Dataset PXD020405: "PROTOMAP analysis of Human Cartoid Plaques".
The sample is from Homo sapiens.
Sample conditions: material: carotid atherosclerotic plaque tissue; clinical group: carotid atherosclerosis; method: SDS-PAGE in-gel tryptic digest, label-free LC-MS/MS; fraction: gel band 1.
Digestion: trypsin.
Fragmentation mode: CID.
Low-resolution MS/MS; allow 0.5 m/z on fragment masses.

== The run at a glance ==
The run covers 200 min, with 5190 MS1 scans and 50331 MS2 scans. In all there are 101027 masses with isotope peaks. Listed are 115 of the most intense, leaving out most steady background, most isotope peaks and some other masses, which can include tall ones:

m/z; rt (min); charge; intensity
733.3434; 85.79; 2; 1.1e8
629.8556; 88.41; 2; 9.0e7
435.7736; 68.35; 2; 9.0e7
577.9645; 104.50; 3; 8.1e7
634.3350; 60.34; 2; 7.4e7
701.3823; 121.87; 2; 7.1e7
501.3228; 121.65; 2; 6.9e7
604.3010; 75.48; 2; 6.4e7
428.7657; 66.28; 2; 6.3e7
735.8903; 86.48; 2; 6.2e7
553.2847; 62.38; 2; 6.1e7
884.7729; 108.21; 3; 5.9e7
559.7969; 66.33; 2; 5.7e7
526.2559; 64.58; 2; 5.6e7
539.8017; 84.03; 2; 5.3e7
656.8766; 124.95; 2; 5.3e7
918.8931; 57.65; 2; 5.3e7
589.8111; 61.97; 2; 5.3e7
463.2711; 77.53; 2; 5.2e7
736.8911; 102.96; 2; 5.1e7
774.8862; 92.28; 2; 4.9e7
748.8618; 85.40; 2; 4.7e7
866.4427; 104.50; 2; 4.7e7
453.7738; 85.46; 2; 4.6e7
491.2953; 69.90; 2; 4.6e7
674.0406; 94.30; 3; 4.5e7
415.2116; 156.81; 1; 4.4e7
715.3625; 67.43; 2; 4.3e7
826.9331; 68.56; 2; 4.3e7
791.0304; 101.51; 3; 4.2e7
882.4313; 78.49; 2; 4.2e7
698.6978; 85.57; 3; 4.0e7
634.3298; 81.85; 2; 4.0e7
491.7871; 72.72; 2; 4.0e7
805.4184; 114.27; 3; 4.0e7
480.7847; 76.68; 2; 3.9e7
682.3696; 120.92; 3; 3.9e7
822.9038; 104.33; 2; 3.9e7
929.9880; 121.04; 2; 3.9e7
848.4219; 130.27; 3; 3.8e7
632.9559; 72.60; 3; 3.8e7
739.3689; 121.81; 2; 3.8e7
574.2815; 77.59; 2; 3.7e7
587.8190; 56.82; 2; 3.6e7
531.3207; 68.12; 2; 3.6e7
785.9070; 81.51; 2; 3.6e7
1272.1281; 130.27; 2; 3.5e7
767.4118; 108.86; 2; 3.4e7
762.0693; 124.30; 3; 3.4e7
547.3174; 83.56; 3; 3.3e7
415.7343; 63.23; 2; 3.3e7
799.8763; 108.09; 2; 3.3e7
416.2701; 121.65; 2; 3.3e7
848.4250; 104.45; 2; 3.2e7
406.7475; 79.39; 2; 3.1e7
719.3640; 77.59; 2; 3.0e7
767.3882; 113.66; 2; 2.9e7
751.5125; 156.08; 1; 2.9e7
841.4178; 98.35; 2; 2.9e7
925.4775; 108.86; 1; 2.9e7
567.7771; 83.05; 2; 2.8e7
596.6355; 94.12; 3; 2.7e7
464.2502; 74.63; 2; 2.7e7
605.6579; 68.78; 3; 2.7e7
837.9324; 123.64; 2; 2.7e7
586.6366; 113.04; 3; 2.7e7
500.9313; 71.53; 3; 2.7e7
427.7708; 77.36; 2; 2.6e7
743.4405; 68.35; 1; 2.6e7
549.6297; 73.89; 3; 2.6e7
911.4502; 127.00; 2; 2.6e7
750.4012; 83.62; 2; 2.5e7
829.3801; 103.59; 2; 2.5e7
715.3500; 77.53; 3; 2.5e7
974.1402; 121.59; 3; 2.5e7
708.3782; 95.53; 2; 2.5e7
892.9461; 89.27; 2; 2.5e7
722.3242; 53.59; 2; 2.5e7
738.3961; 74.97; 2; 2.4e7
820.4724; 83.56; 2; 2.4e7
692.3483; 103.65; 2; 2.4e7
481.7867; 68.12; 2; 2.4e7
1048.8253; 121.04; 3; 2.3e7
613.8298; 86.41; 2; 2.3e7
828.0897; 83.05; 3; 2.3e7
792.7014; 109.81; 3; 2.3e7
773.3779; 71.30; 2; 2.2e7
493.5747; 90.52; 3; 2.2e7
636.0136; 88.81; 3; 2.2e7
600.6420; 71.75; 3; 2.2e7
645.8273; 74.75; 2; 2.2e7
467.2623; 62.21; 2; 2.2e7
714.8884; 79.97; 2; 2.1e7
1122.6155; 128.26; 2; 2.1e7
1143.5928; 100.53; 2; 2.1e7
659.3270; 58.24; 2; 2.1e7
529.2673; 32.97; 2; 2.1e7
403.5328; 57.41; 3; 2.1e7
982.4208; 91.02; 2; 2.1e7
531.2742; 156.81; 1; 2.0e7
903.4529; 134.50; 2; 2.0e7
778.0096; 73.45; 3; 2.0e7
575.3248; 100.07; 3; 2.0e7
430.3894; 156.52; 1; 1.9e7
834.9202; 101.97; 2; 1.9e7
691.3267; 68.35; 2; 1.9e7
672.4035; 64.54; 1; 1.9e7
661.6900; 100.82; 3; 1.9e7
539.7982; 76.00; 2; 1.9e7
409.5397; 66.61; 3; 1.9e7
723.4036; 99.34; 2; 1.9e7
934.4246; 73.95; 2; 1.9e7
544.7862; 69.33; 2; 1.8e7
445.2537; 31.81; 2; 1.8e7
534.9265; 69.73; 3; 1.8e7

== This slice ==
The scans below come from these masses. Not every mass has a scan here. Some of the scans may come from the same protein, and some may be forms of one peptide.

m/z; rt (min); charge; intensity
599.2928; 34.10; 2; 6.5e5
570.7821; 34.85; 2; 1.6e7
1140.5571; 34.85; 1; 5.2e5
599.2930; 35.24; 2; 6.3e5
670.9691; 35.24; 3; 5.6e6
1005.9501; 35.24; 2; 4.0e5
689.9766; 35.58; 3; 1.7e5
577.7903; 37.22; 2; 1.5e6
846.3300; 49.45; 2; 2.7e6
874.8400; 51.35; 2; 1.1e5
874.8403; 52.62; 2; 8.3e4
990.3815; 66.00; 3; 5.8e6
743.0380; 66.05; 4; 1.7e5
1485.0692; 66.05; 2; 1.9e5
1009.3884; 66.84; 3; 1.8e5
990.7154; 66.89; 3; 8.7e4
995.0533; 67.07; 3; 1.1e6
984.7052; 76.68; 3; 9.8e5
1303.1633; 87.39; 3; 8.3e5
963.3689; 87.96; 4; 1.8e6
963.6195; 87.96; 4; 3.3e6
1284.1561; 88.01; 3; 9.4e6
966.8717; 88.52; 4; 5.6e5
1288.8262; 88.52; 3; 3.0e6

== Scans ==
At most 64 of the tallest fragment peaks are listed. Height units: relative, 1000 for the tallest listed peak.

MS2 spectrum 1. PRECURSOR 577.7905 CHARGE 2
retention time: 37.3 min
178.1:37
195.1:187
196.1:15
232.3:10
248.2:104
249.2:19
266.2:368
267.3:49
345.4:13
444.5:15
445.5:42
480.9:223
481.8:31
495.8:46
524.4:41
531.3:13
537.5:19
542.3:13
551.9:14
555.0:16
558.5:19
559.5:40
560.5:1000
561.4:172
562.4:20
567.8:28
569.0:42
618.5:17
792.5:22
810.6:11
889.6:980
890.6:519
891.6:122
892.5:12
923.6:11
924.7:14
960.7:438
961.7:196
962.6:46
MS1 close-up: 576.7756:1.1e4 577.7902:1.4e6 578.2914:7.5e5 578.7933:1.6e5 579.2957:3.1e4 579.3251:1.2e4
Leading candidate: GHAPC[Propionamide]SSVLGR 0.75
Protein: Latent-transforming growth factor beta-binding protein 2 (LTBP2, Q14767), if the peptide is right
Fragment assignments: {"889.6": "y8", "890.6": "y8 13C", "960.7": "y9", "266.2": "b3", "480.9": "y9++", "961.7": "y9 13C", "195.1": "b2", "248.2": "b3-H2O", "569.0": "parent-H2O++", "445.5": "y8++", "178.1": "b2-NH3"}

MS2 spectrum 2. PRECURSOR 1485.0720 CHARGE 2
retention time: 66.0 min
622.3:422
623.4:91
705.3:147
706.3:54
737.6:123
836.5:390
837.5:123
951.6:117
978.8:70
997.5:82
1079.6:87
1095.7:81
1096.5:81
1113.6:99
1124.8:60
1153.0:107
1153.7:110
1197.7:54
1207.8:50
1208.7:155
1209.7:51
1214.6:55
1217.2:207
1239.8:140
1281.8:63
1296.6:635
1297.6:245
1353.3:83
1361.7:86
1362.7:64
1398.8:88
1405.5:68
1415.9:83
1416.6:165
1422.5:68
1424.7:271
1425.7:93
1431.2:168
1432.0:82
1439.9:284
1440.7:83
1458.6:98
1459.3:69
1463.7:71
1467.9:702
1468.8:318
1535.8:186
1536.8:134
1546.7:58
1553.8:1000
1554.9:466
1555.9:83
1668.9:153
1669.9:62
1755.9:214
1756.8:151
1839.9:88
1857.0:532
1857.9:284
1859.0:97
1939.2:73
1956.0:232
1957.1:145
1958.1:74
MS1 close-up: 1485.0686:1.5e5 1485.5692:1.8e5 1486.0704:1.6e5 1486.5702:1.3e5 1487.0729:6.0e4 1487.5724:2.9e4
Leading candidate: C[Carbamidomethyl]SC[Carbamidomethyl]EQGYEVTSDEKGC[Carbamidomethyl]QDVDEC[Carbamidomethyl]ASR 0.99
Protein: Latent-transforming growth factor beta-binding protein 2 (LTBP2, Q14767)
Fragment assignments: {"1553.8": "y13", "1296.6": "y11", "1857.0": "y16", "1554.9": "y13 13C", "622.3": "y5", "836.5": "y7", "1857.9": "y16 13C", "1424.7": "y12", "1297.6": "y11 13C", "1956.0": "y17", "1755.9": "y15", "1217.2": "y21++", "1535.8": "y13-H2O", "1416.6": "b12", "1668.9": "y14", "1756.8": "y15 13C", "705.3": "b6-NH3", "1957.1": "y17 13C", "737.6": "y6", "837.5": "y7 13C", "951.6": "y8", "1153.0": "y20++", "1113.6": "b9", "1425.7": "y12 13C", "623.4": "y5 13C", "1839.9": "y16-NH3", "1079.6": "y9", "1361.7": "y23++", "997.5": "b8-NH3", "1096.5": "b9-NH3", "1095.7": "b9-H2O", "978.8": "y17++", "1405.5": "y24++", "1281.8": "y22++", "1669.9": "y14 13C", "1124.8": "y19++", "1214.6": "b10", "1197.7": "b10-NH3", "706.3": "b6-NH3 13C"}

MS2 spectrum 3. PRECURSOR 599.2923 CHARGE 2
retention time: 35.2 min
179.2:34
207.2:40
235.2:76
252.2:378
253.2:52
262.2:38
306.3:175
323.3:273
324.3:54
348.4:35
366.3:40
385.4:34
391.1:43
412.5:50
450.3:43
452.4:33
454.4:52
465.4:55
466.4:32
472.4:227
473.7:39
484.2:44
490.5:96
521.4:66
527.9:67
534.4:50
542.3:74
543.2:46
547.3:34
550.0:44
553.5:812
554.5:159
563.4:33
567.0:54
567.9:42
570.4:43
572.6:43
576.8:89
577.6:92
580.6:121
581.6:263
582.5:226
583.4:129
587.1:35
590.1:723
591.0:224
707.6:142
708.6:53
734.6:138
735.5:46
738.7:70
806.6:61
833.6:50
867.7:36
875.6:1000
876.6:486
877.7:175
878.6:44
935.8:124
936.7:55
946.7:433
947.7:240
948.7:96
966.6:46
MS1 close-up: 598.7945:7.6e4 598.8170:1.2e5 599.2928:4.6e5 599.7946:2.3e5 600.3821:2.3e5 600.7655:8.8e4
Leading candidate: GH[Carbamidomethyl]APC[Carbamidomethyl]SSVLGR 0.20 / [Carbamidomethyl]-GHAPC[Carbamidomethyl]SSVLGR 0.05
These differ only in where the modification sits.
Protein: Latent-transforming growth factor beta-binding protein 2 (LTBP2, Q14767), if the peptide is right
Fragment assignments, taking the likeliest candidate: {"875.6": "y8", "590.1": "parent-H2O++", "876.6": "y8 13C", "946.7": "y9", "252.2": "b2", "323.3": "b3", "947.7": "y9 13C", "580.6": "b5", "966.6": "b9"}

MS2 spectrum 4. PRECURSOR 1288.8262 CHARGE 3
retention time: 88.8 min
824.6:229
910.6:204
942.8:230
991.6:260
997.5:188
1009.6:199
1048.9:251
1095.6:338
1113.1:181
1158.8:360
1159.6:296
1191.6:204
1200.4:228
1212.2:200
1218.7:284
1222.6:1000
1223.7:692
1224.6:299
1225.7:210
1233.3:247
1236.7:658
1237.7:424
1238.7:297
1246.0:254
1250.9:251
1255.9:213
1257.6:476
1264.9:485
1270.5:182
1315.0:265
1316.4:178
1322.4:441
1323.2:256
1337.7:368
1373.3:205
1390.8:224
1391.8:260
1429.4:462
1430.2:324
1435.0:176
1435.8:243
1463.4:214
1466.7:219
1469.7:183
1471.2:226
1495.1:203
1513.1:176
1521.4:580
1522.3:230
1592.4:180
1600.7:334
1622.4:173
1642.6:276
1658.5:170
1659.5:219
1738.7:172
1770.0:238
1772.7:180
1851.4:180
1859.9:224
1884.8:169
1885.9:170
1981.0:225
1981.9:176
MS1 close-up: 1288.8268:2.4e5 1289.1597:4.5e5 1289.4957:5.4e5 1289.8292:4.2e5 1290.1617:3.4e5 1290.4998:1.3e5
Leading candidate: DC[Carbamidomethyl]DGGYRPSPLGDSC[Carbamidomethyl]EDVDEC[Propionamide]EDPQSSC[Carbamidomethyl]LGGEC[Carbamidomethyl]K 0.35
Protein: Latent-transforming growth factor beta-binding protein 2 (LTBP2, Q14767), if the peptide is right
Fragment assignments: {"1222.6": "y11", "1223.7": "y11 13C", "1521.4": "y27++", "1264.9": "b22++", "1257.6": "b12-H2O", "1429.4": "y25++", "1322.4": "b23++", "1337.7": "y12", "1218.7": "b11", "1048.9": "b19++", "1250.9": "y33+++", "1770.0": "y15", "824.6": "b7", "1200.4": "b21++", "1981.0": "b18", "1859.9": "b33++", "1390.8": "b13", "1466.7": "y13", "910.6": "y8", "997.5": "y9", "1113.1": "b20++", "1981.9": "b18 13C", "1435.0": "b25++", "1658.5": "b29++", "1885.9": "y16 13C", "1884.8": "y16"}

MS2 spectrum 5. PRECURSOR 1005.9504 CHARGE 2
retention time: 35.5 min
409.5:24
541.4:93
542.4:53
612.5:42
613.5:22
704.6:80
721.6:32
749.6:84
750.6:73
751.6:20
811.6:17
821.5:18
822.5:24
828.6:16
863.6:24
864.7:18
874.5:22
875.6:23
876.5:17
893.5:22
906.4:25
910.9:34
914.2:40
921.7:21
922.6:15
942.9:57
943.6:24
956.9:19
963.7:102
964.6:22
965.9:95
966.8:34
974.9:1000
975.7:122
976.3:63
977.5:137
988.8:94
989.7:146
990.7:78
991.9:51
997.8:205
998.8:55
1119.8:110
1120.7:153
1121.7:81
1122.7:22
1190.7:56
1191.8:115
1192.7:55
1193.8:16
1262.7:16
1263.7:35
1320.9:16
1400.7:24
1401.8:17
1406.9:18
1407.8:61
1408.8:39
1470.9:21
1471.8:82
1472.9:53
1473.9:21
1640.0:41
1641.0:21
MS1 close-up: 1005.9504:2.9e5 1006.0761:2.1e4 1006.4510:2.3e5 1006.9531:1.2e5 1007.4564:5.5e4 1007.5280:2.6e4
Leading candidate: GAGGQSM[Oxidation]SEAPTGDHAPAPTR 0.99
Protein: Latent-transforming growth factor beta-binding protein 2 (LTBP2, Q14767)
Fragment assignments: {"989.7": "b11", "977.5": "y20++", "1119.8": "y11", "541.4": "y5", "749.6": "y7", "990.7": "b11 13C", "1190.7": "y12", "612.5": "y6", "875.6": "b10-NH3", "874.5": "b10-H2O", "613.5": "y6 13C", "921.7": "y9", "1470.9": "b16", "821.5": "b9", "1262.7": "b14", "922.6": "y9 13C"}

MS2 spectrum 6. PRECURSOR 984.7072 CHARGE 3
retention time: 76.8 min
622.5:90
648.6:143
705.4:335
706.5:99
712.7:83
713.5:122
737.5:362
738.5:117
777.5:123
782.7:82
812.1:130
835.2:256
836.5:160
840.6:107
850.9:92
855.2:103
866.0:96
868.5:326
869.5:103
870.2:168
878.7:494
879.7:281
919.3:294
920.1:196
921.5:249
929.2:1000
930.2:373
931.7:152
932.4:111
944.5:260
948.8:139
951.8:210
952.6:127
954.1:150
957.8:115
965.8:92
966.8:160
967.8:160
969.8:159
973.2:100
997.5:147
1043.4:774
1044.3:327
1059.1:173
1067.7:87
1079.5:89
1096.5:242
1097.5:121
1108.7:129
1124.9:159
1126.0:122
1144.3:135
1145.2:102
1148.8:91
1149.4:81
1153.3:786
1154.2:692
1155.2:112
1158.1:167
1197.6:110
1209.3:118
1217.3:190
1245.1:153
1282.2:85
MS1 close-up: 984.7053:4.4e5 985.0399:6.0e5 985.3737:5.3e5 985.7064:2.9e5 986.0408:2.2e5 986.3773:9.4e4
Against scan 2, this peptide measures about 17.03 Da lighter. The peaks in common include that scan's y5, y6, y7, y20++ and y21++. Moved by the same mass: that scan's b9 to 1096.5, b10 to 1197.6.
Leading candidate: C[Pyro-carbamidomethyl]SC[Carbamidomethyl]EQGYEVTSDEKGC[Carbamidomethyl]QDVDEC[Carbamidomethyl]ASR 0.70
Protein: Latent-transforming growth factor beta-binding protein 2 (LTBP2, Q14767), if the peptide is right
Fragment assignments: {"929.2": "y16++", "1153.3": "y20++", "1043.4": "y18++", "878.7": "y15++", "737.5": "y6", "705.4": "b6", "868.5": "b7", "835.2": "y14++", "1096.5": "b9", "1217.3": "y21++", "1059.1": "b18++", "836.5": "y7", "997.5": "b8", "1108.7": "b19++", "777.5": "y13++", "1097.5": "b9 13C", "738.5": "y6 13C", "1197.6": "b10", "869.5": "b7 13C", "706.5": "b6 13C", "622.5": "y5", "1079.5": "y9 or b9-NH3"}

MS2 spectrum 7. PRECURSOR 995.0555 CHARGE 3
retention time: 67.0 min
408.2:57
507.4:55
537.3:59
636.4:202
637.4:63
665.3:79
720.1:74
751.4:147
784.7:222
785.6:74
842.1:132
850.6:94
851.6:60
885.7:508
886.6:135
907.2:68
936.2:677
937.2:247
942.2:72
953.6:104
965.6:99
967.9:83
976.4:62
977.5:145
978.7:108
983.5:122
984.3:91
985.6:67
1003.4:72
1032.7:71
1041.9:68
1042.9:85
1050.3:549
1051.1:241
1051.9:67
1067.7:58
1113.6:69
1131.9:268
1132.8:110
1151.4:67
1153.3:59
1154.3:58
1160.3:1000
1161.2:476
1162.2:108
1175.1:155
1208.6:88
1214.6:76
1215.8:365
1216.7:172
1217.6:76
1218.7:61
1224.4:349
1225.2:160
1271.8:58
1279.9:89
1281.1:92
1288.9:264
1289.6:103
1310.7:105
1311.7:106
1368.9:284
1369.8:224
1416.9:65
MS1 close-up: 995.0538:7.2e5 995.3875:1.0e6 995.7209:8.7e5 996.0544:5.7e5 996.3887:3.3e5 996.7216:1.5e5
Against scan 2, the neutral mass is about 14.02 Da heavier. Recurring here: that scan's b9, b10 and b12. Moved by the same mass: scan 2's y5 to 636.4, y6 to 751.4, y7 to 850.6, y8 to 965.6, y11 to 1310.7.
Leading candidate: C[Carbamidomethyl]SC[Carbamidomethyl]EQGYEVTSDEKGC[Carbamidomethyl]QDVDEC[Propionamide]ASR 0.70
Protein: Latent-transforming growth factor beta-binding protein 2 (LTBP2, Q14767), if the peptide is right
Fragment assignments: {"1160.3": "y20++", "936.2": "y16++", "1050.3": "y18++", "885.7": "y15++", "1224.4": "y21++", "1368.9": "y23++", "1131.9": "y19++", "1288.9": "y22++", "784.7": "y13++", "636.4": "y5", "751.4": "y6", "842.1": "y14++", "1311.7": "y11 13C", "1310.7": "y11", "965.6": "y8", "850.6": "y7", "665.3": "b5", "1214.6": "b10", "720.1": "y12++", "1113.6": "b9", "985.6": "y17++", "1416.9": "b12", "637.4": "y5 13C", "851.6": "y7 13C", "537.3": "b4", "1067.7": "b18++", "408.2": "b3", "507.4": "y4"}

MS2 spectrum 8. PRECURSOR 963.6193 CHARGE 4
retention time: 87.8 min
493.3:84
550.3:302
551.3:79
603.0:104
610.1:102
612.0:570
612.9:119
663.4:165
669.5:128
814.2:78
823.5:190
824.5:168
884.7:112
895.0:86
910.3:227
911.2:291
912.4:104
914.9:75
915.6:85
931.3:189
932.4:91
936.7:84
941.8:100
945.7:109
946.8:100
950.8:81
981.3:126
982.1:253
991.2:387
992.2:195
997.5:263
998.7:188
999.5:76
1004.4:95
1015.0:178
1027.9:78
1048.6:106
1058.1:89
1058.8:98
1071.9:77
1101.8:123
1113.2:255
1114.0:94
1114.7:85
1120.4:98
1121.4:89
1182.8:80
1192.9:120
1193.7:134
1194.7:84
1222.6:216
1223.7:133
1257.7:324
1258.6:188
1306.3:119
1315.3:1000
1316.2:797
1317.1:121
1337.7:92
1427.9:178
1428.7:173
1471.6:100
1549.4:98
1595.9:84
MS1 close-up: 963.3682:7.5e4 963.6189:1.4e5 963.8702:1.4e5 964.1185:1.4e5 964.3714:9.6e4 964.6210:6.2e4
Leading candidate: DC[Carbamidomethyl]DGGYRPSPLGDSC[Carbamidomethyl]EDVDEC[Carbamidomethyl]EDPQSSC[Carbamidomethyl]LGGEC[Carbamidomethyl]K via the M+1 peak 0.75 / DC[Carbamidomethyl]DGGYR[Deamidated]PSPLGDSC[Carbamidomethyl]EDVDEC[Carbamidomethyl]EDPQSSC[Carbamidomethyl]LGGEC[Carbamidomethyl]K 0.10
Protein: Latent-transforming growth factor beta-binding protein 2 (LTBP2, Q14767)
Fragment assignments, taking the likeliest candidate: {"1315.3": "b23++", "612.0": "y11++", "991.2": "b18++", "1257.7": "b22++", "550.3": "y5", "997.5": "y9", "1113.2": "b20++", "982.1": "b18-H2O++", "910.3": "y8", "1222.6": "y11", "823.5": "y7", "998.7": "y9 13C", "1427.9": "b25++", "663.4": "y6", "1223.7": "y11 13C", "669.5": "y12++", "1192.9": "y32+++ or b21++", "1306.3": "b23-H2O++", "1048.6": "b19++", "610.1": "b11++", "1337.7": "y12", "493.3": "y4", "551.3": "y5 13C", "814.2": "y14++"}

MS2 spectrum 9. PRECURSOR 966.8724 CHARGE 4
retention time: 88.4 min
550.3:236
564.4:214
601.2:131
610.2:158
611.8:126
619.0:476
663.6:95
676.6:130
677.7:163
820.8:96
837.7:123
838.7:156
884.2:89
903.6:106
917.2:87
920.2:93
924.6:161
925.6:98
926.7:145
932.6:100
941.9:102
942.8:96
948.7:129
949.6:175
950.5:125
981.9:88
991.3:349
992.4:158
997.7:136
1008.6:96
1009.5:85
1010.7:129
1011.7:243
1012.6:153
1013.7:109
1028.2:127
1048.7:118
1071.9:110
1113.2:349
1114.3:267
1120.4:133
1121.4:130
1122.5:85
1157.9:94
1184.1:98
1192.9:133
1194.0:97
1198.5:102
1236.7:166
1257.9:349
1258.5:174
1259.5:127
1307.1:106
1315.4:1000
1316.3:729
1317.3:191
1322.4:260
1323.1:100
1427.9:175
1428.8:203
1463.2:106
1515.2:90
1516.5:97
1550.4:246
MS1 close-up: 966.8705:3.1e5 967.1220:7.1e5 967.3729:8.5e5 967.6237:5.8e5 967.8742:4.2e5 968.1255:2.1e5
Leading candidate: DC[Carbamidomethyl]DGGYRPSPLGDSC[Carbamidomethyl]EDVDEC[Carbamidomethyl]EDPQSSC[Propionamide]LGGEC[Carbamidomethyl]K 0.70
Protein: Latent-transforming growth factor beta-binding protein 2 (LTBP2, Q14767), if the peptide is right
Fragment assignments: {"1315.4": "b23++", "619.0": "y11++", "1113.2": "b20++", "1257.9": "b22++", "991.3": "b18++", "1011.7": "y9", "550.3": "y5", "1427.9": "b25++", "1236.7": "y11", "924.6": "y8", "1012.6": "y9 13C", "676.6": "y12++", "837.7": "y7", "1048.7": "b19++", "932.6": "b17-H2O++", "925.6": "y8 13C", "1008.6": "b9", "663.6": "y6", "884.2": "b16++"}

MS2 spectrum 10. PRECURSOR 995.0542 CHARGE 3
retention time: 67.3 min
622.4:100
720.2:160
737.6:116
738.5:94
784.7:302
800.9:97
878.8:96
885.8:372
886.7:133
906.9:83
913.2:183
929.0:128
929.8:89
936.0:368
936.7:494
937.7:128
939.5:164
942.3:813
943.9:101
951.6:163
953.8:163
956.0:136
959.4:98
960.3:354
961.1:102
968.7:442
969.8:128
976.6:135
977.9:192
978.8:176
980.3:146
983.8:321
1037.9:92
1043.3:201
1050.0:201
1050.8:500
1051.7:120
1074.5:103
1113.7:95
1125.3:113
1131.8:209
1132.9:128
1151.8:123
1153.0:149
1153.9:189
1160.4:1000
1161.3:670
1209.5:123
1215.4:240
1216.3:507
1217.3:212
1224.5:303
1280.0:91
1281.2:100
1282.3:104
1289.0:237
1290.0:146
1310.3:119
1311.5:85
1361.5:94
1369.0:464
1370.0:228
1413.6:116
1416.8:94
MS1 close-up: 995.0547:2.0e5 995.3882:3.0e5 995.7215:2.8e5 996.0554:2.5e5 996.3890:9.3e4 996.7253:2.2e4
Relative to scan 2, this peptide measures about 14.01 Da heavier. The peaks in common include that scan's y5. Moved by the same mass, divided by the ion's charge: that scan's y19++ to 1131.8, y20++ to 1160.4, y21++ to 1224.5, y23++ to 1369.0.
Leading candidate: C[Carbamidomethyl]SC[Carbamidomethyl]EQGYEVTSDEKGC[Propionamide]QDVDEC[Carbamidomethyl]ASR 0.70
Protein: Latent-transforming growth factor beta-binding protein 2 (LTBP2, Q14767), if the peptide is right
Fragment assignments: {"1160.4": "y20++", "1369.0": "y23++", "885.8": "y15++", "936.0": "y16++", "1224.5": "y21++", "784.7": "y13++", "1131.8": "y19++", "1050.0": "y18++", "720.2": "y12++ or y6-NH3", "1074.5": "b18++", "622.4": "y5", "1361.5": "b23++"}

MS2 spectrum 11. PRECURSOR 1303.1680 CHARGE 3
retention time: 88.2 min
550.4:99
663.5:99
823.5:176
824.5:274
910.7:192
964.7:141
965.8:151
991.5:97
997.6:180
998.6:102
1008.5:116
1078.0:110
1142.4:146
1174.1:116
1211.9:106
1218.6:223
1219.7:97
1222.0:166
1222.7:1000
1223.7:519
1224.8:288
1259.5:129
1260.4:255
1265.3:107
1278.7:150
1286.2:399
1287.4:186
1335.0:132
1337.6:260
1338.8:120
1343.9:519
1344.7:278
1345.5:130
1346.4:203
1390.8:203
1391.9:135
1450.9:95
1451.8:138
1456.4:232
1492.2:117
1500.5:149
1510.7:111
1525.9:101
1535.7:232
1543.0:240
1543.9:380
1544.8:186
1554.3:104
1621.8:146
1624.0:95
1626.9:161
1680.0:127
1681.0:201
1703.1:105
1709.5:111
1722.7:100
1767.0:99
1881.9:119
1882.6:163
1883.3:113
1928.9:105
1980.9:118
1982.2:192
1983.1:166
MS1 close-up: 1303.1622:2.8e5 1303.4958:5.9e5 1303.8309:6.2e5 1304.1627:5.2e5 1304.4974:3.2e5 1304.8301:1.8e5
Leading candidate: DC[Carbamidomethyl]DGGYRPSPLGDSC[Carbamidomethyl]EDVD[Carbamidomethyl]EC[Carbamidomethyl]EDPQSSC[Carbamidomethyl]LGGEC[Carbamidomethyl]K 0.15 / DC[Carbamidomethyl]DGGYRPSPLGDSC[Carbamidomethyl]EDVDE[Carbamidomethyl]C[Carbamidomethyl]EDPQSSC[Carbamidomethyl]LGGEC[Carbamidomethyl]K 0.10 / DC[Carbamidomethyl]DGGYRPSPLGDSC[Carbamidomethyl]EDVDEC[Carbamidomethyl]E[Carbamidomethyl]DPQSSC[Carbamidomethyl]LGGEC[Carbamidomethyl]K 0.05
These differ only in where the modification sits.
Protein: Latent-transforming growth factor beta-binding protein 2 (LTBP2, Q14767), if the peptide is right
Fragment assignments, taking the likeliest candidate: {"1222.7": "y11", "1223.7": "y11 13C", "1343.9": "b23++", "1286.2": "b22++", "824.5": "b7", "1337.6": "y12", "1543.0": "y27++", "1456.4": "b25++", "1218.6": "b11", "1390.8": "b13", "910.7": "y8", "997.6": "y9", "823.5": "y7", "1626.9": "y14", "964.7": "y16++", "1391.9": "b13 13C", "1680.0": "b29++", "1338.8": "y12 13C", "1881.9": "b17", "1980.9": "b18", "1008.5": "b9", "1265.3": "y33+++", "1211.9": "y32+++", "998.6": "y9 13C", "663.5": "y6", "1767.0": "b16", "550.4": "y5", "1219.7": "b11 13C", "1450.9": "y25++"}

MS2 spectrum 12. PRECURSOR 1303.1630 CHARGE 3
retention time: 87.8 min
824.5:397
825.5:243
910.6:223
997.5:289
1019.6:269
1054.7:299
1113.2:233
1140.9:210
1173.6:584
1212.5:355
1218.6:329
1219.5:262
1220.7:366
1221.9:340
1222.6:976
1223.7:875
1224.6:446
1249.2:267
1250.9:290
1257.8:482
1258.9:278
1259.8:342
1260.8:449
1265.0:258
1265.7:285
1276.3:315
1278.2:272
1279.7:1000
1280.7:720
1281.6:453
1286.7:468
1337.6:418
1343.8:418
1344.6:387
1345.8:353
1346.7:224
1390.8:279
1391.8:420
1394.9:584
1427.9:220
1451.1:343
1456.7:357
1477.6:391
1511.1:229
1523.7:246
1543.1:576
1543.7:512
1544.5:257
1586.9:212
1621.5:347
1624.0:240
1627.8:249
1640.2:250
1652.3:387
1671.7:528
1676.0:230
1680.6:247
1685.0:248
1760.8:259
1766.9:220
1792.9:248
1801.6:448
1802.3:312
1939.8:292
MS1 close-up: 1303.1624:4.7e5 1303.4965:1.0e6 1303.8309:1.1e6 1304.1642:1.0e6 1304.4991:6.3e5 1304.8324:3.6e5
Leading candidate: no reliable match

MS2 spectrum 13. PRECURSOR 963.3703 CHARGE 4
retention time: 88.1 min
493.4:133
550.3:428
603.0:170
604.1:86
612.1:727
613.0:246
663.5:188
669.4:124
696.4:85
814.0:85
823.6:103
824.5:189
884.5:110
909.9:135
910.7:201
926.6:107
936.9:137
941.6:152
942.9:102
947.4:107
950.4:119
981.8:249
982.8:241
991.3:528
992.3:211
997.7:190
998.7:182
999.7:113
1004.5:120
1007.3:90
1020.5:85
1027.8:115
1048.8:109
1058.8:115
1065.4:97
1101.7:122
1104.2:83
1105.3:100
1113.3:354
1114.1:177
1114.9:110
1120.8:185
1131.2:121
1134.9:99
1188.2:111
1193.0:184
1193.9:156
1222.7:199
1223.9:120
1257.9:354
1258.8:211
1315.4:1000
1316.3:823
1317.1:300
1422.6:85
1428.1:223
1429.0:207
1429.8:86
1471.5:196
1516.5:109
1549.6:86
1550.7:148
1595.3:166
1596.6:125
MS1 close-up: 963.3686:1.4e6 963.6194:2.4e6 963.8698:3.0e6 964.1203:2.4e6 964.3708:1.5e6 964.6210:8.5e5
Leading candidate: DC[Carbamidomethyl]DGGYRPSPLGDSC[Carbamidomethyl]EDVDEC[Carbamidomethyl]EDPQSSC[Carbamidomethyl]LGGEC[Carbamidomethyl]K 0.99
Protein: Latent-transforming growth factor beta-binding protein 2 (LTBP2, Q14767)
Fragment assignments: {"1315.4": "b23++", "612.1": "y11++", "991.3": "b18++", "550.3": "y5", "1113.3": "b20++", "1257.9": "b22++", "910.7": "y8", "1222.7": "y11", "1471.5": "b26++", "997.7": "y9", "824.5": "b7", "663.5": "y6", "941.6": "b17++", "493.4": "y4", "669.4": "y12++", "1223.9": "y11 13C", "1048.8": "b19++", "823.6": "y7", "814.0": "y14++", "1104.2": "b20-H2O++"}

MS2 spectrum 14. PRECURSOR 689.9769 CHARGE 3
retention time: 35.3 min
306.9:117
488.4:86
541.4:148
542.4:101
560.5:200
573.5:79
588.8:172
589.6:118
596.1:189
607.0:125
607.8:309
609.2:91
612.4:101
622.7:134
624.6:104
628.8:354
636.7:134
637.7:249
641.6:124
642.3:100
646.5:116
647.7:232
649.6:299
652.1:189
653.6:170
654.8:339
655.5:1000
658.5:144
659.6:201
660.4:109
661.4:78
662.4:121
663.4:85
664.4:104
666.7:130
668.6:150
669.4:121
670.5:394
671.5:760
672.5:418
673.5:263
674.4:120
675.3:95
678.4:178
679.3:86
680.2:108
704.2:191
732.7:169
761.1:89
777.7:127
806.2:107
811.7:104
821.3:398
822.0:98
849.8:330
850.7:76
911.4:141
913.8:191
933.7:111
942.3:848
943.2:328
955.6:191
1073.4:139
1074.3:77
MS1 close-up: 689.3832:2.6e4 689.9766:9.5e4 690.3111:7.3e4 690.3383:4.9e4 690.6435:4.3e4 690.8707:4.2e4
Leading candidate: GAGGQSM[Oxidation]SEAPTGDH[Carbamidomethyl]APAPTR 0.30 / GAGGQSM[Oxidation]SEAPTGD[Carbamidomethyl]HAPAPTR 0.30
These differ only in where the modification sits.
Protein: Latent-transforming growth factor beta-binding protein 2 (LTBP2, Q14767), if the peptide is right
Fragment assignments, taking the likeliest candidate: {"942.3": "y18++", "821.3": "b9", "628.8": "y18+++", "849.8": "y16++", "913.8": "y17++", "588.8": "y11++", "732.7": "y14++", "541.4": "y5", "306.9": "y6++", "806.2": "y15++ or y7", "624.6": "y12++", "612.4": "y6"}

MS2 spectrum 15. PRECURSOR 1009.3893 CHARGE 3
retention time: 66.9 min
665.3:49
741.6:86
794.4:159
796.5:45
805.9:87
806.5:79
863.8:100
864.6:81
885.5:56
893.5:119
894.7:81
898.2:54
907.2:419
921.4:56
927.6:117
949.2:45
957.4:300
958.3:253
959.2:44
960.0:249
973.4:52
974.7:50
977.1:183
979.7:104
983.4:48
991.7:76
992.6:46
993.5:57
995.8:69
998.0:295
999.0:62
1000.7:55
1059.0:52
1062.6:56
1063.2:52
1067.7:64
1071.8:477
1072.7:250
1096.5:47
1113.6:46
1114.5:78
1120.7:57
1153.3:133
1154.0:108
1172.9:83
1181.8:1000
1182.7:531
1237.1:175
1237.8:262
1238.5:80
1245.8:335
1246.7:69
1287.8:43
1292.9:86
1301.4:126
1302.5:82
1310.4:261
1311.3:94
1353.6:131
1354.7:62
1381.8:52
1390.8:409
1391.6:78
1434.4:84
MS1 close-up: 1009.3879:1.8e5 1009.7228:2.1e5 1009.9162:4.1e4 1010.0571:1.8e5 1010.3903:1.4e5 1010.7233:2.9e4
Leading candidate: unidentified

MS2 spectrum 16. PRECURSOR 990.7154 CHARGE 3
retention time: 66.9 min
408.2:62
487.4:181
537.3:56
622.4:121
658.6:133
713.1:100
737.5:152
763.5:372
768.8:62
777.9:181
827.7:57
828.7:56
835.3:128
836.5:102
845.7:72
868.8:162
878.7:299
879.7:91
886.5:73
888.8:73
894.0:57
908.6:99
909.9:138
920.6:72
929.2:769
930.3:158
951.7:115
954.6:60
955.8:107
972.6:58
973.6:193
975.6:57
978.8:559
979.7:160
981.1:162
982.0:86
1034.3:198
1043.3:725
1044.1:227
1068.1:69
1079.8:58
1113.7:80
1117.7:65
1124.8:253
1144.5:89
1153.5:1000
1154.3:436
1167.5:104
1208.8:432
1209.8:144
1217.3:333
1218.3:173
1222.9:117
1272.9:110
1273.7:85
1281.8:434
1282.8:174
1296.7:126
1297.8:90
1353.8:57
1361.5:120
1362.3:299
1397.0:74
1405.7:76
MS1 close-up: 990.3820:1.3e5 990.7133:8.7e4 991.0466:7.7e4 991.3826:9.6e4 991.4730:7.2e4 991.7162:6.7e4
Against scan 2, the neutral mass is about 0.99 Da heavier. Recurring here: that scan's y5, y6, y17++, y19++, y20++, y21++, y22++ and y24++.
Leading candidate: C[Carbamidomethyl]SC[Carbamidomethyl]EQGYEVTSDEKGC[Carbamidomethyl]Q[Deamidated]DVDEC[Carbamidomethyl]ASR 0.90
Protein: Latent-transforming growth factor beta-binding protein 2 (LTBP2, Q14767)
Fragment assignments: {"1153.5": "y20++", "929.2": "y16++", "1043.3": "y18++", "978.8": "y17++", "1281.8": "y22++", "1217.3": "y21++", "878.7": "y15++", "1362.3": "y23++", "1124.8": "y19++", "777.9": "y13++", "737.5": "y6", "835.3": "y14++", "622.4": "y5", "713.1": "y12++", "908.6": "y23+++", "1144.5": "y20-H2O++", "1405.7": "y24++", "920.6": "y16-H2O++", "1068.1": "b18++", "1117.7": "b19++", "768.8": "y13-H2O++", "408.2": "b3", "537.3": "b4"}

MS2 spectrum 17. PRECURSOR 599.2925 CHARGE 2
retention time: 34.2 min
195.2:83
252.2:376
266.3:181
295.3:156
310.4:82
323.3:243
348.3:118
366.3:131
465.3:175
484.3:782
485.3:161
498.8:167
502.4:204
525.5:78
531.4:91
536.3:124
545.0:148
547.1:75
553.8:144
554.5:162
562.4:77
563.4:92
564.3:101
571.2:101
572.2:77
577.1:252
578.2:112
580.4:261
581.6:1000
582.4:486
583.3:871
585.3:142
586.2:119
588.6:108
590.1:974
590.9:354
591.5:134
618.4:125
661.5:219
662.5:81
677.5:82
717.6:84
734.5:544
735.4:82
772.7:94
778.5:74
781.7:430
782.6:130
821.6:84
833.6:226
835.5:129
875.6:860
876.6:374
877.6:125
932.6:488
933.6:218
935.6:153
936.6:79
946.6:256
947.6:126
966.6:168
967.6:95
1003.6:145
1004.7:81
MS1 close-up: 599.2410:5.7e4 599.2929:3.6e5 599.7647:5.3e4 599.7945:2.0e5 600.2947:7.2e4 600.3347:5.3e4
Leading candidate: no peptide assigned

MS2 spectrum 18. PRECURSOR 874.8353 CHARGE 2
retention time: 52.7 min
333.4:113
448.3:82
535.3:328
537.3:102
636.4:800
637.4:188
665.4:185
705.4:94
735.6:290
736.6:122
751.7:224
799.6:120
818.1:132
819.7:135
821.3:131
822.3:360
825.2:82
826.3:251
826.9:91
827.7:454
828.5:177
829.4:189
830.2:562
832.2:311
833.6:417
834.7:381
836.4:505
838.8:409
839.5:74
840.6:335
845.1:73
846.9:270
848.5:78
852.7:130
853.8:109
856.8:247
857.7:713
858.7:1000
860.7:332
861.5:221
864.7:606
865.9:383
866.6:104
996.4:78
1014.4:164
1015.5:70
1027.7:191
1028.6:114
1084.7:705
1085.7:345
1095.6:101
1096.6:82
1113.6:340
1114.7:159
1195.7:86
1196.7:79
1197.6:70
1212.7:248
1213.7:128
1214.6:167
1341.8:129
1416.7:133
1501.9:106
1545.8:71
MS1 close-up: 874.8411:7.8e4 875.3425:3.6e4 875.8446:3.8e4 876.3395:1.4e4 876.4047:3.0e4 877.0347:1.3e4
Leading candidate: C[Carbamidomethyl]SC[Carbamidomethyl]EQGYEVTSDE[Carbamidomethyl]K 0.30 / C[Carbamidomethyl]SC[Carbamidomethyl]EQGYEVTSD[Carbamidomethyl]EK 0.05
These differ only in where the modification sits.
Protein: Latent-transforming growth factor beta-binding protein 2 (LTBP2, Q14767), if the peptide is right
Fragment assignments, taking the likeliest candidate: {"636.4": "y5", "1084.7": "y9", "864.7": "y7", "1085.7": "y9 13C", "1113.6": "b9", "535.3": "y4", "735.6": "y6", "1212.7": "y10", "751.7": "y12++", "1027.7": "y8", "637.4": "y5 13C", "665.4": "b5", "1214.6": "b10", "1014.4": "b8", "1114.7": "b9 13C", "1416.7": "b12", "1341.8": "y11", "1213.7": "y10 13C", "736.6": "y6 13C", "1028.6": "y8 13C", "333.4": "y2", "1501.9": "y12", "537.3": "b4", "1095.6": "b9-H2O", "705.4": "b6-NH3", "1195.7": "y10-NH3", "448.3": "y3", "1096.6": "b9-H2O 13C", "996.4": "b8-H2O", "1015.5": "b8 13C"}

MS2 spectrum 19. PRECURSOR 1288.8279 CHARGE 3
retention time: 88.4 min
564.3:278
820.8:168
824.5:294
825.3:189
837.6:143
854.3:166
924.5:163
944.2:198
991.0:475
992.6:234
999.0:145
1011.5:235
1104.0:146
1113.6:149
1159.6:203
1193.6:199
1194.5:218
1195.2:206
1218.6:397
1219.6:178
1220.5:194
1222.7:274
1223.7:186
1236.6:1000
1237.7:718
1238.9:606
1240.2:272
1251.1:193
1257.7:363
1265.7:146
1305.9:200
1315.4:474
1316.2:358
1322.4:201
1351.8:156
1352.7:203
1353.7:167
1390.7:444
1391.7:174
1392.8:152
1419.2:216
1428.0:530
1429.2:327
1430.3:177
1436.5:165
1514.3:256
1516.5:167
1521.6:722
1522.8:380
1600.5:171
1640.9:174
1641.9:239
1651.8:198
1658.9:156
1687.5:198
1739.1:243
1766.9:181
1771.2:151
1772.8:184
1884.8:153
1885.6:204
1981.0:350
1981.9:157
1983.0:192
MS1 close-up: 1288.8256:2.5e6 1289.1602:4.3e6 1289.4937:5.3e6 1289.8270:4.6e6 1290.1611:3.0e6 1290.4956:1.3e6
Leading candidate: DC[Carbamidomethyl]DGGYRPSPLGDSC[Carbamidomethyl]EDVDEC[Carbamidomethyl]EDPQSSC[Carbamidomethyl]LGGEC[Propionamide]K 0.40
Protein: Latent-transforming growth factor beta-binding protein 2 (LTBP2, Q14767), if the peptide is right
Fragment assignments: {"1236.6": "y11", "1237.7": "y11 13C", "1428.0": "b25++", "991.0": "b18++", "1315.4": "b23++", "1390.7": "b13", "1218.6": "b11", "1257.7": "b22++ or b12-H2O", "1981.0": "b18", "824.5": "b7", "564.3": "y5", "1011.5": "y9", "992.6": "y17++", "1194.5": "y20++", "1885.6": "y16 13C", "1772.8": "b32++", "1766.9": "b16", "1391.7": "b13 13C", "924.5": "y8", "1981.9": "b18 13C", "1351.8": "y12", "1884.8": "y16", "1104.0": "b20-H2O++", "837.6": "y7"}

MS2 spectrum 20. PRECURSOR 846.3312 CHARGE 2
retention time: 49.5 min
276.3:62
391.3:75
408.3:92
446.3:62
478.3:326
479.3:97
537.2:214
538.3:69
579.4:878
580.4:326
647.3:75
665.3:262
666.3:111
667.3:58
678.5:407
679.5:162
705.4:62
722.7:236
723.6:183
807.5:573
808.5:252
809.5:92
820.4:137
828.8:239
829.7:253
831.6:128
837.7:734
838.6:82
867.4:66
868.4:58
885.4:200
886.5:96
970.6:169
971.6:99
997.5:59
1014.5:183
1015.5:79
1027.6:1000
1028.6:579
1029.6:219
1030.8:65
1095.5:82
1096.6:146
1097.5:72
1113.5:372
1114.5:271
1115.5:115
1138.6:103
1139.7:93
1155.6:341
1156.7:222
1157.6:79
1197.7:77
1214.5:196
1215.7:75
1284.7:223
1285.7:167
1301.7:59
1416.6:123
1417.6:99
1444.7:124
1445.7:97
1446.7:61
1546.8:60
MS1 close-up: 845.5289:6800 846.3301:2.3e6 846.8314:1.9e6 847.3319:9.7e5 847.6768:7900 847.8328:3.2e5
Against scan 2, this peptide measures about 1277.48 Da lighter. Shared peaks include that scan's b9, b10 and b12. Shifted by that mass: scan 2's y13 to 276.3 (y2 here), y14 to 391.3 (y3 here), y15 to 478.3 (y4 here), y16 to 579.4 (y5 here), y17 to 678.5 (y6 here).
Leading candidate: C[Carbamidomethyl]SC[Carbamidomethyl]EQGYEVTSDEK 0.99
Protein: Latent-transforming growth factor beta-binding protein 2 (LTBP2, Q14767)
Fragment assignments: {"1027.6": "y9", "579.4": "y5", "837.7": "parent-H2O++", "1028.6": "y9 13C", "807.5": "y7", "678.5": "y6", "1113.5": "b9", "1155.6": "y10", "580.4": "y5 13C", "478.3": "y4", "1114.5": "b9 13C", "665.3": "b5", "808.5": "y7 13C", "1284.7": "y11", "1156.7": "y10 13C", "537.2": "b4", "885.4": "b7", "1214.5": "b10", "1014.5": "b8", "970.6": "y8", "1285.7": "y11 13C", "679.5": "y6 13C", "1096.6": "b9-NH3", "1444.7": "y12", "1416.6": "b12", "666.3": "b5 13C", "1138.6": "y10-NH3", "971.6": "y8 13C", "1417.6": "b12 13C", "479.3": "y4 13C", "1445.7": "y12 13C", "886.5": "b7 13C", "1139.7": "y10-NH3 13C", "408.3": "b3", "1095.5": "b9-H2O", "1015.5": "b8 13C", "1197.7": "b10-NH3", "647.3": "b5-H2O", "1215.7": "b10 13C", "391.3": "y3", "1097.5": "b9-NH3 13C", "538.3": "b4 13C", "867.4": "b7-H2O", "276.3": "y2", "705.4": "b6-NH3", "1301.7": "b11", "997.5": "b8-NH3"}

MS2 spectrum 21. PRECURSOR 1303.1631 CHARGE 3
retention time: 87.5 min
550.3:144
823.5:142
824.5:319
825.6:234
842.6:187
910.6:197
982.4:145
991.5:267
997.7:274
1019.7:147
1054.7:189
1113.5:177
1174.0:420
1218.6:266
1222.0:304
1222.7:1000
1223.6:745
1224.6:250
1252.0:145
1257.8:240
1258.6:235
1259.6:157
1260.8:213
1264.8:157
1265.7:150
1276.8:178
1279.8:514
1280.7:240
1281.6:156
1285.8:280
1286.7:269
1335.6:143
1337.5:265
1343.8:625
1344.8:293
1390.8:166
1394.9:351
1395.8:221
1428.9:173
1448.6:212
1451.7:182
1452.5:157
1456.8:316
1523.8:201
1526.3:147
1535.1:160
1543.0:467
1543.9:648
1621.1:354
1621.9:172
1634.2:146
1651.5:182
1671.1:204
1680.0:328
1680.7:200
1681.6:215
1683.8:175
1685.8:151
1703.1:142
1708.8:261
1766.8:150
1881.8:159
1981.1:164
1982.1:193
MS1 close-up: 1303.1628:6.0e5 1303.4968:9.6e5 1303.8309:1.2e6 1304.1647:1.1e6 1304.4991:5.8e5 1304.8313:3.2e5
Leading candidate: unassigned

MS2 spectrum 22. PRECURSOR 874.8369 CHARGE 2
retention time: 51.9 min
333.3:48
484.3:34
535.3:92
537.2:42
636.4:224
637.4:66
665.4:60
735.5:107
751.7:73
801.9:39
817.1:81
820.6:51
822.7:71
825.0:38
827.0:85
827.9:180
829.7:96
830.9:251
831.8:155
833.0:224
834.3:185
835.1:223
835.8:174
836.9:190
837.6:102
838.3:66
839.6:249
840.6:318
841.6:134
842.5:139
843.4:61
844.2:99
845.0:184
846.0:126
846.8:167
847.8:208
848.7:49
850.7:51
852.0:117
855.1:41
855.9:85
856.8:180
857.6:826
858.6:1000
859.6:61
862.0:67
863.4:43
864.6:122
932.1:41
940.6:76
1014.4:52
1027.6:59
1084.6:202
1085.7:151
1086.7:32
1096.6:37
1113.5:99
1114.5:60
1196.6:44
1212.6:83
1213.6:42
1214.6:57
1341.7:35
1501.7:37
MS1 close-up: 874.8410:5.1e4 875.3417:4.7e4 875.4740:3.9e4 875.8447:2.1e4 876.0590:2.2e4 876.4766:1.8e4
Relative to scan 20, the neutral mass is about 57.01 Da heavier. Shared peaks include that scan's b4, b5, b8, b9 and b10. Moved by the same mass: that scan's y2 to 333.3, y4 to 535.3, y5 to 636.4, y6 to 735.5, y7 to 864.6.
Leading candidate: C[Carbamidomethyl]SC[Carbamidomethyl]EQGYEVTSDE[Carbamidomethyl]K 0.55 / C[Carbamidomethyl]SC[Carbamidomethyl]EQGYEVTSD[Carbamidomethyl]EK 0.15
These differ only in where the modification sits.
Protein: Latent-transforming growth factor beta-binding protein 2 (LTBP2, Q14767), if the peptide is right
Fragment assignments, taking the likeliest candidate: {"636.4": "y5", "1084.6": "y9", "1085.7": "y9 13C", "864.6": "y7", "735.5": "y6", "1113.5": "b9", "535.3": "y4", "1212.6": "y10", "751.7": "y12++", "1114.5": "b9 13C", "665.4": "b5", "1027.6": "y8", "1214.6": "b10", "1014.4": "b8", "333.3": "y2", "1196.6": "b10-H2O", "1213.6": "y10 13C", "537.2": "b4", "1096.6": "b9-NH3", "1501.7": "y12", "1341.7": "y11"}

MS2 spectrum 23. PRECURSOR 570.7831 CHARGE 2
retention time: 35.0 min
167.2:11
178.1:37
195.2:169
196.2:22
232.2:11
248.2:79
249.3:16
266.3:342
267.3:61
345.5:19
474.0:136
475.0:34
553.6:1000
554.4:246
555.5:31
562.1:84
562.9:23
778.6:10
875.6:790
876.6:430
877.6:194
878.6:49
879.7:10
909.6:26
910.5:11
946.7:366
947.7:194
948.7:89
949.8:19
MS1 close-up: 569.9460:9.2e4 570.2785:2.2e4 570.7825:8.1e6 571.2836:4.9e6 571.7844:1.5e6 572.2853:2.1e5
Leading candidate: GHAPC[Carbamidomethyl]SSVLGR 0.99
Protein: Latent-transforming growth factor beta-binding protein 2 (LTBP2, Q14767)
Fragment assignments: {"875.6": "y8", "876.6": "y8 13C", "946.7": "y9", "266.3": "b3", "947.7": "y9 13C", "195.2": "b2", "474.0": "y9++", "562.1": "parent-H2O++", "248.2": "b3-H2O", "178.1": "b2-NH3", "909.6": "b9", "910.5": "b9 13C", "232.2": "y2"}

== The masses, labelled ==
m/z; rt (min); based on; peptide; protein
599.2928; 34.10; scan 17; not assigned; -
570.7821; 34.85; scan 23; GHAPC[Carbamidomethyl]SSVLGR; LTBP2
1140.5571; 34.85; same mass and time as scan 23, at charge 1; GHAPC[Carbamidomethyl]SSVLGR; LTBP2
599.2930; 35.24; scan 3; GH[Carbamidomethyl]APC[Carbamidomethyl]SSVLGR (only a guess); LTBP2, if the peptide is right
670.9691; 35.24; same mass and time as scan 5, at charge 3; GAGGQSM[Oxidation]SEAPTGDHAPAPTR; LTBP2
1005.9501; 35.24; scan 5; GAGGQSM[Oxidation]SEAPTGDHAPAPTR; LTBP2
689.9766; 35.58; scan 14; GAGGQSM[Oxidation]SEAPTGDH[Carbamidomethyl]APAPTR (only a guess); LTBP2, if the peptide is right
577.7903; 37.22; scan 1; GHAPC[Propionamide]SSVLGR (uncertain); LTBP2, if the peptide is right
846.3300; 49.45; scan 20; C[Carbamidomethyl]SC[Carbamidomethyl]EQGYEVTSDEK; LTBP2
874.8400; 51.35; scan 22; C[Carbamidomethyl]SC[Carbamidomethyl]EQGYEVTSDE[Carbamidomethyl]K (uncertain); LTBP2, if the peptide is right
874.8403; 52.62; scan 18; C[Carbamidomethyl]SC[Carbamidomethyl]EQGYEVTSDE[Carbamidomethyl]K (only a guess); LTBP2, if the peptide is right
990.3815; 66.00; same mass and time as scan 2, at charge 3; C[Carbamidomethyl]SC[Carbamidomethyl]EQGYEVTSDEKGC[Carbamidomethyl]QDVDEC[Carbamidomethyl]ASR; LTBP2
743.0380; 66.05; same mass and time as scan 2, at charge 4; C[Carbamidomethyl]SC[Carbamidomethyl]EQGYEVTSDEKGC[Carbamidomethyl]QDVDEC[Carbamidomethyl]ASR; LTBP2
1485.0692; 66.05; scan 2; C[Carbamidomethyl]SC[Carbamidomethyl]EQGYEVTSDEKGC[Carbamidomethyl]QDVDEC[Carbamidomethyl]ASR; LTBP2
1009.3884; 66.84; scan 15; not assigned; -
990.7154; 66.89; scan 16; C[Carbamidomethyl]SC[Carbamidomethyl]EQGYEVTSDEKGC[Carbamidomethyl]Q[Deamidated]DVDEC[Carbamidomethyl]ASR; LTBP2
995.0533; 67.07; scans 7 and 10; C[Carbamidomethyl]SC[Carbamidomethyl]EQGYEVTSDEKGC[Carbamidomethyl]QDVDEC[Propionamide]ASR (uncertain); LTBP2, if the peptide is right
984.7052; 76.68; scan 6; C[Pyro-carbamidomethyl]SC[Carbamidomethyl]EQGYEVTSDEKGC[Carbamidomethyl]QDVDEC[Carbamidomethyl]ASR (uncertain); LTBP2, if the peptide is right
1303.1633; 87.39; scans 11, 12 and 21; DC[Carbamidomethyl]DGGYRPSPLGDSC[Carbamidomethyl]EDVD[Carbamidomethyl]EC[Carbamidomethyl]EDPQSSC[Carbamidomethyl]LGGEC[Carbamidomethyl]K (only a guess); LTBP2, if the peptide is right
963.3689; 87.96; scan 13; DC[Carbamidomethyl]DGGYRPSPLGDSC[Carbamidomethyl]EDVDEC[Carbamidomethyl]EDPQSSC[Carbamidomethyl]LGGEC[Carbamidomethyl]K; LTBP2
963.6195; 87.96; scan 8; DC[Carbamidomethyl]DGGYRPSPLGDSC[Carbamidomethyl]EDVDEC[Carbamidomethyl]EDPQSSC[Carbamidomethyl]LGGEC[Carbamidomethyl]K via the M+1 peak (modification uncertain); LTBP2
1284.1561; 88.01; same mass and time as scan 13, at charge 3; DC[Carbamidomethyl]DGGYRPSPLGDSC[Carbamidomethyl]EDVDEC[Carbamidomethyl]EDPQSSC[Carbamidomethyl]LGGEC[Carbamidomethyl]K; LTBP2
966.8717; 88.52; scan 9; DC[Carbamidomethyl]DGGYRPSPLGDSC[Carbamidomethyl]EDVDEC[Carbamidomethyl]EDPQSSC[Propionamide]LGGEC[Carbamidomethyl]K (uncertain); LTBP2, if the peptide is right
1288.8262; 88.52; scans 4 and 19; DC[Carbamidomethyl]DGGYRPSPLGDSC[Carbamidomethyl]EDVDEC[Carbamidomethyl]EDPQSSC[Carbamidomethyl]LGGEC[Propionamide]K (only a guess); LTBP2, if the peptide is right

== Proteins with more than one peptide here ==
- Scans 2, 5, 8, 13, 16, 20 and 23: 5 peptides of Latent-transforming growth factor beta-binding protein 2 (LTBP2, Q14767). These scans cover residues 1034-1058, 1119-1152, 1390-1410 and 1419-1429 of its 1821 residues. Scans 1, 3, 4, 6, 7, 9, 10, 11, 14, 18, 19 and 22 may belong here too.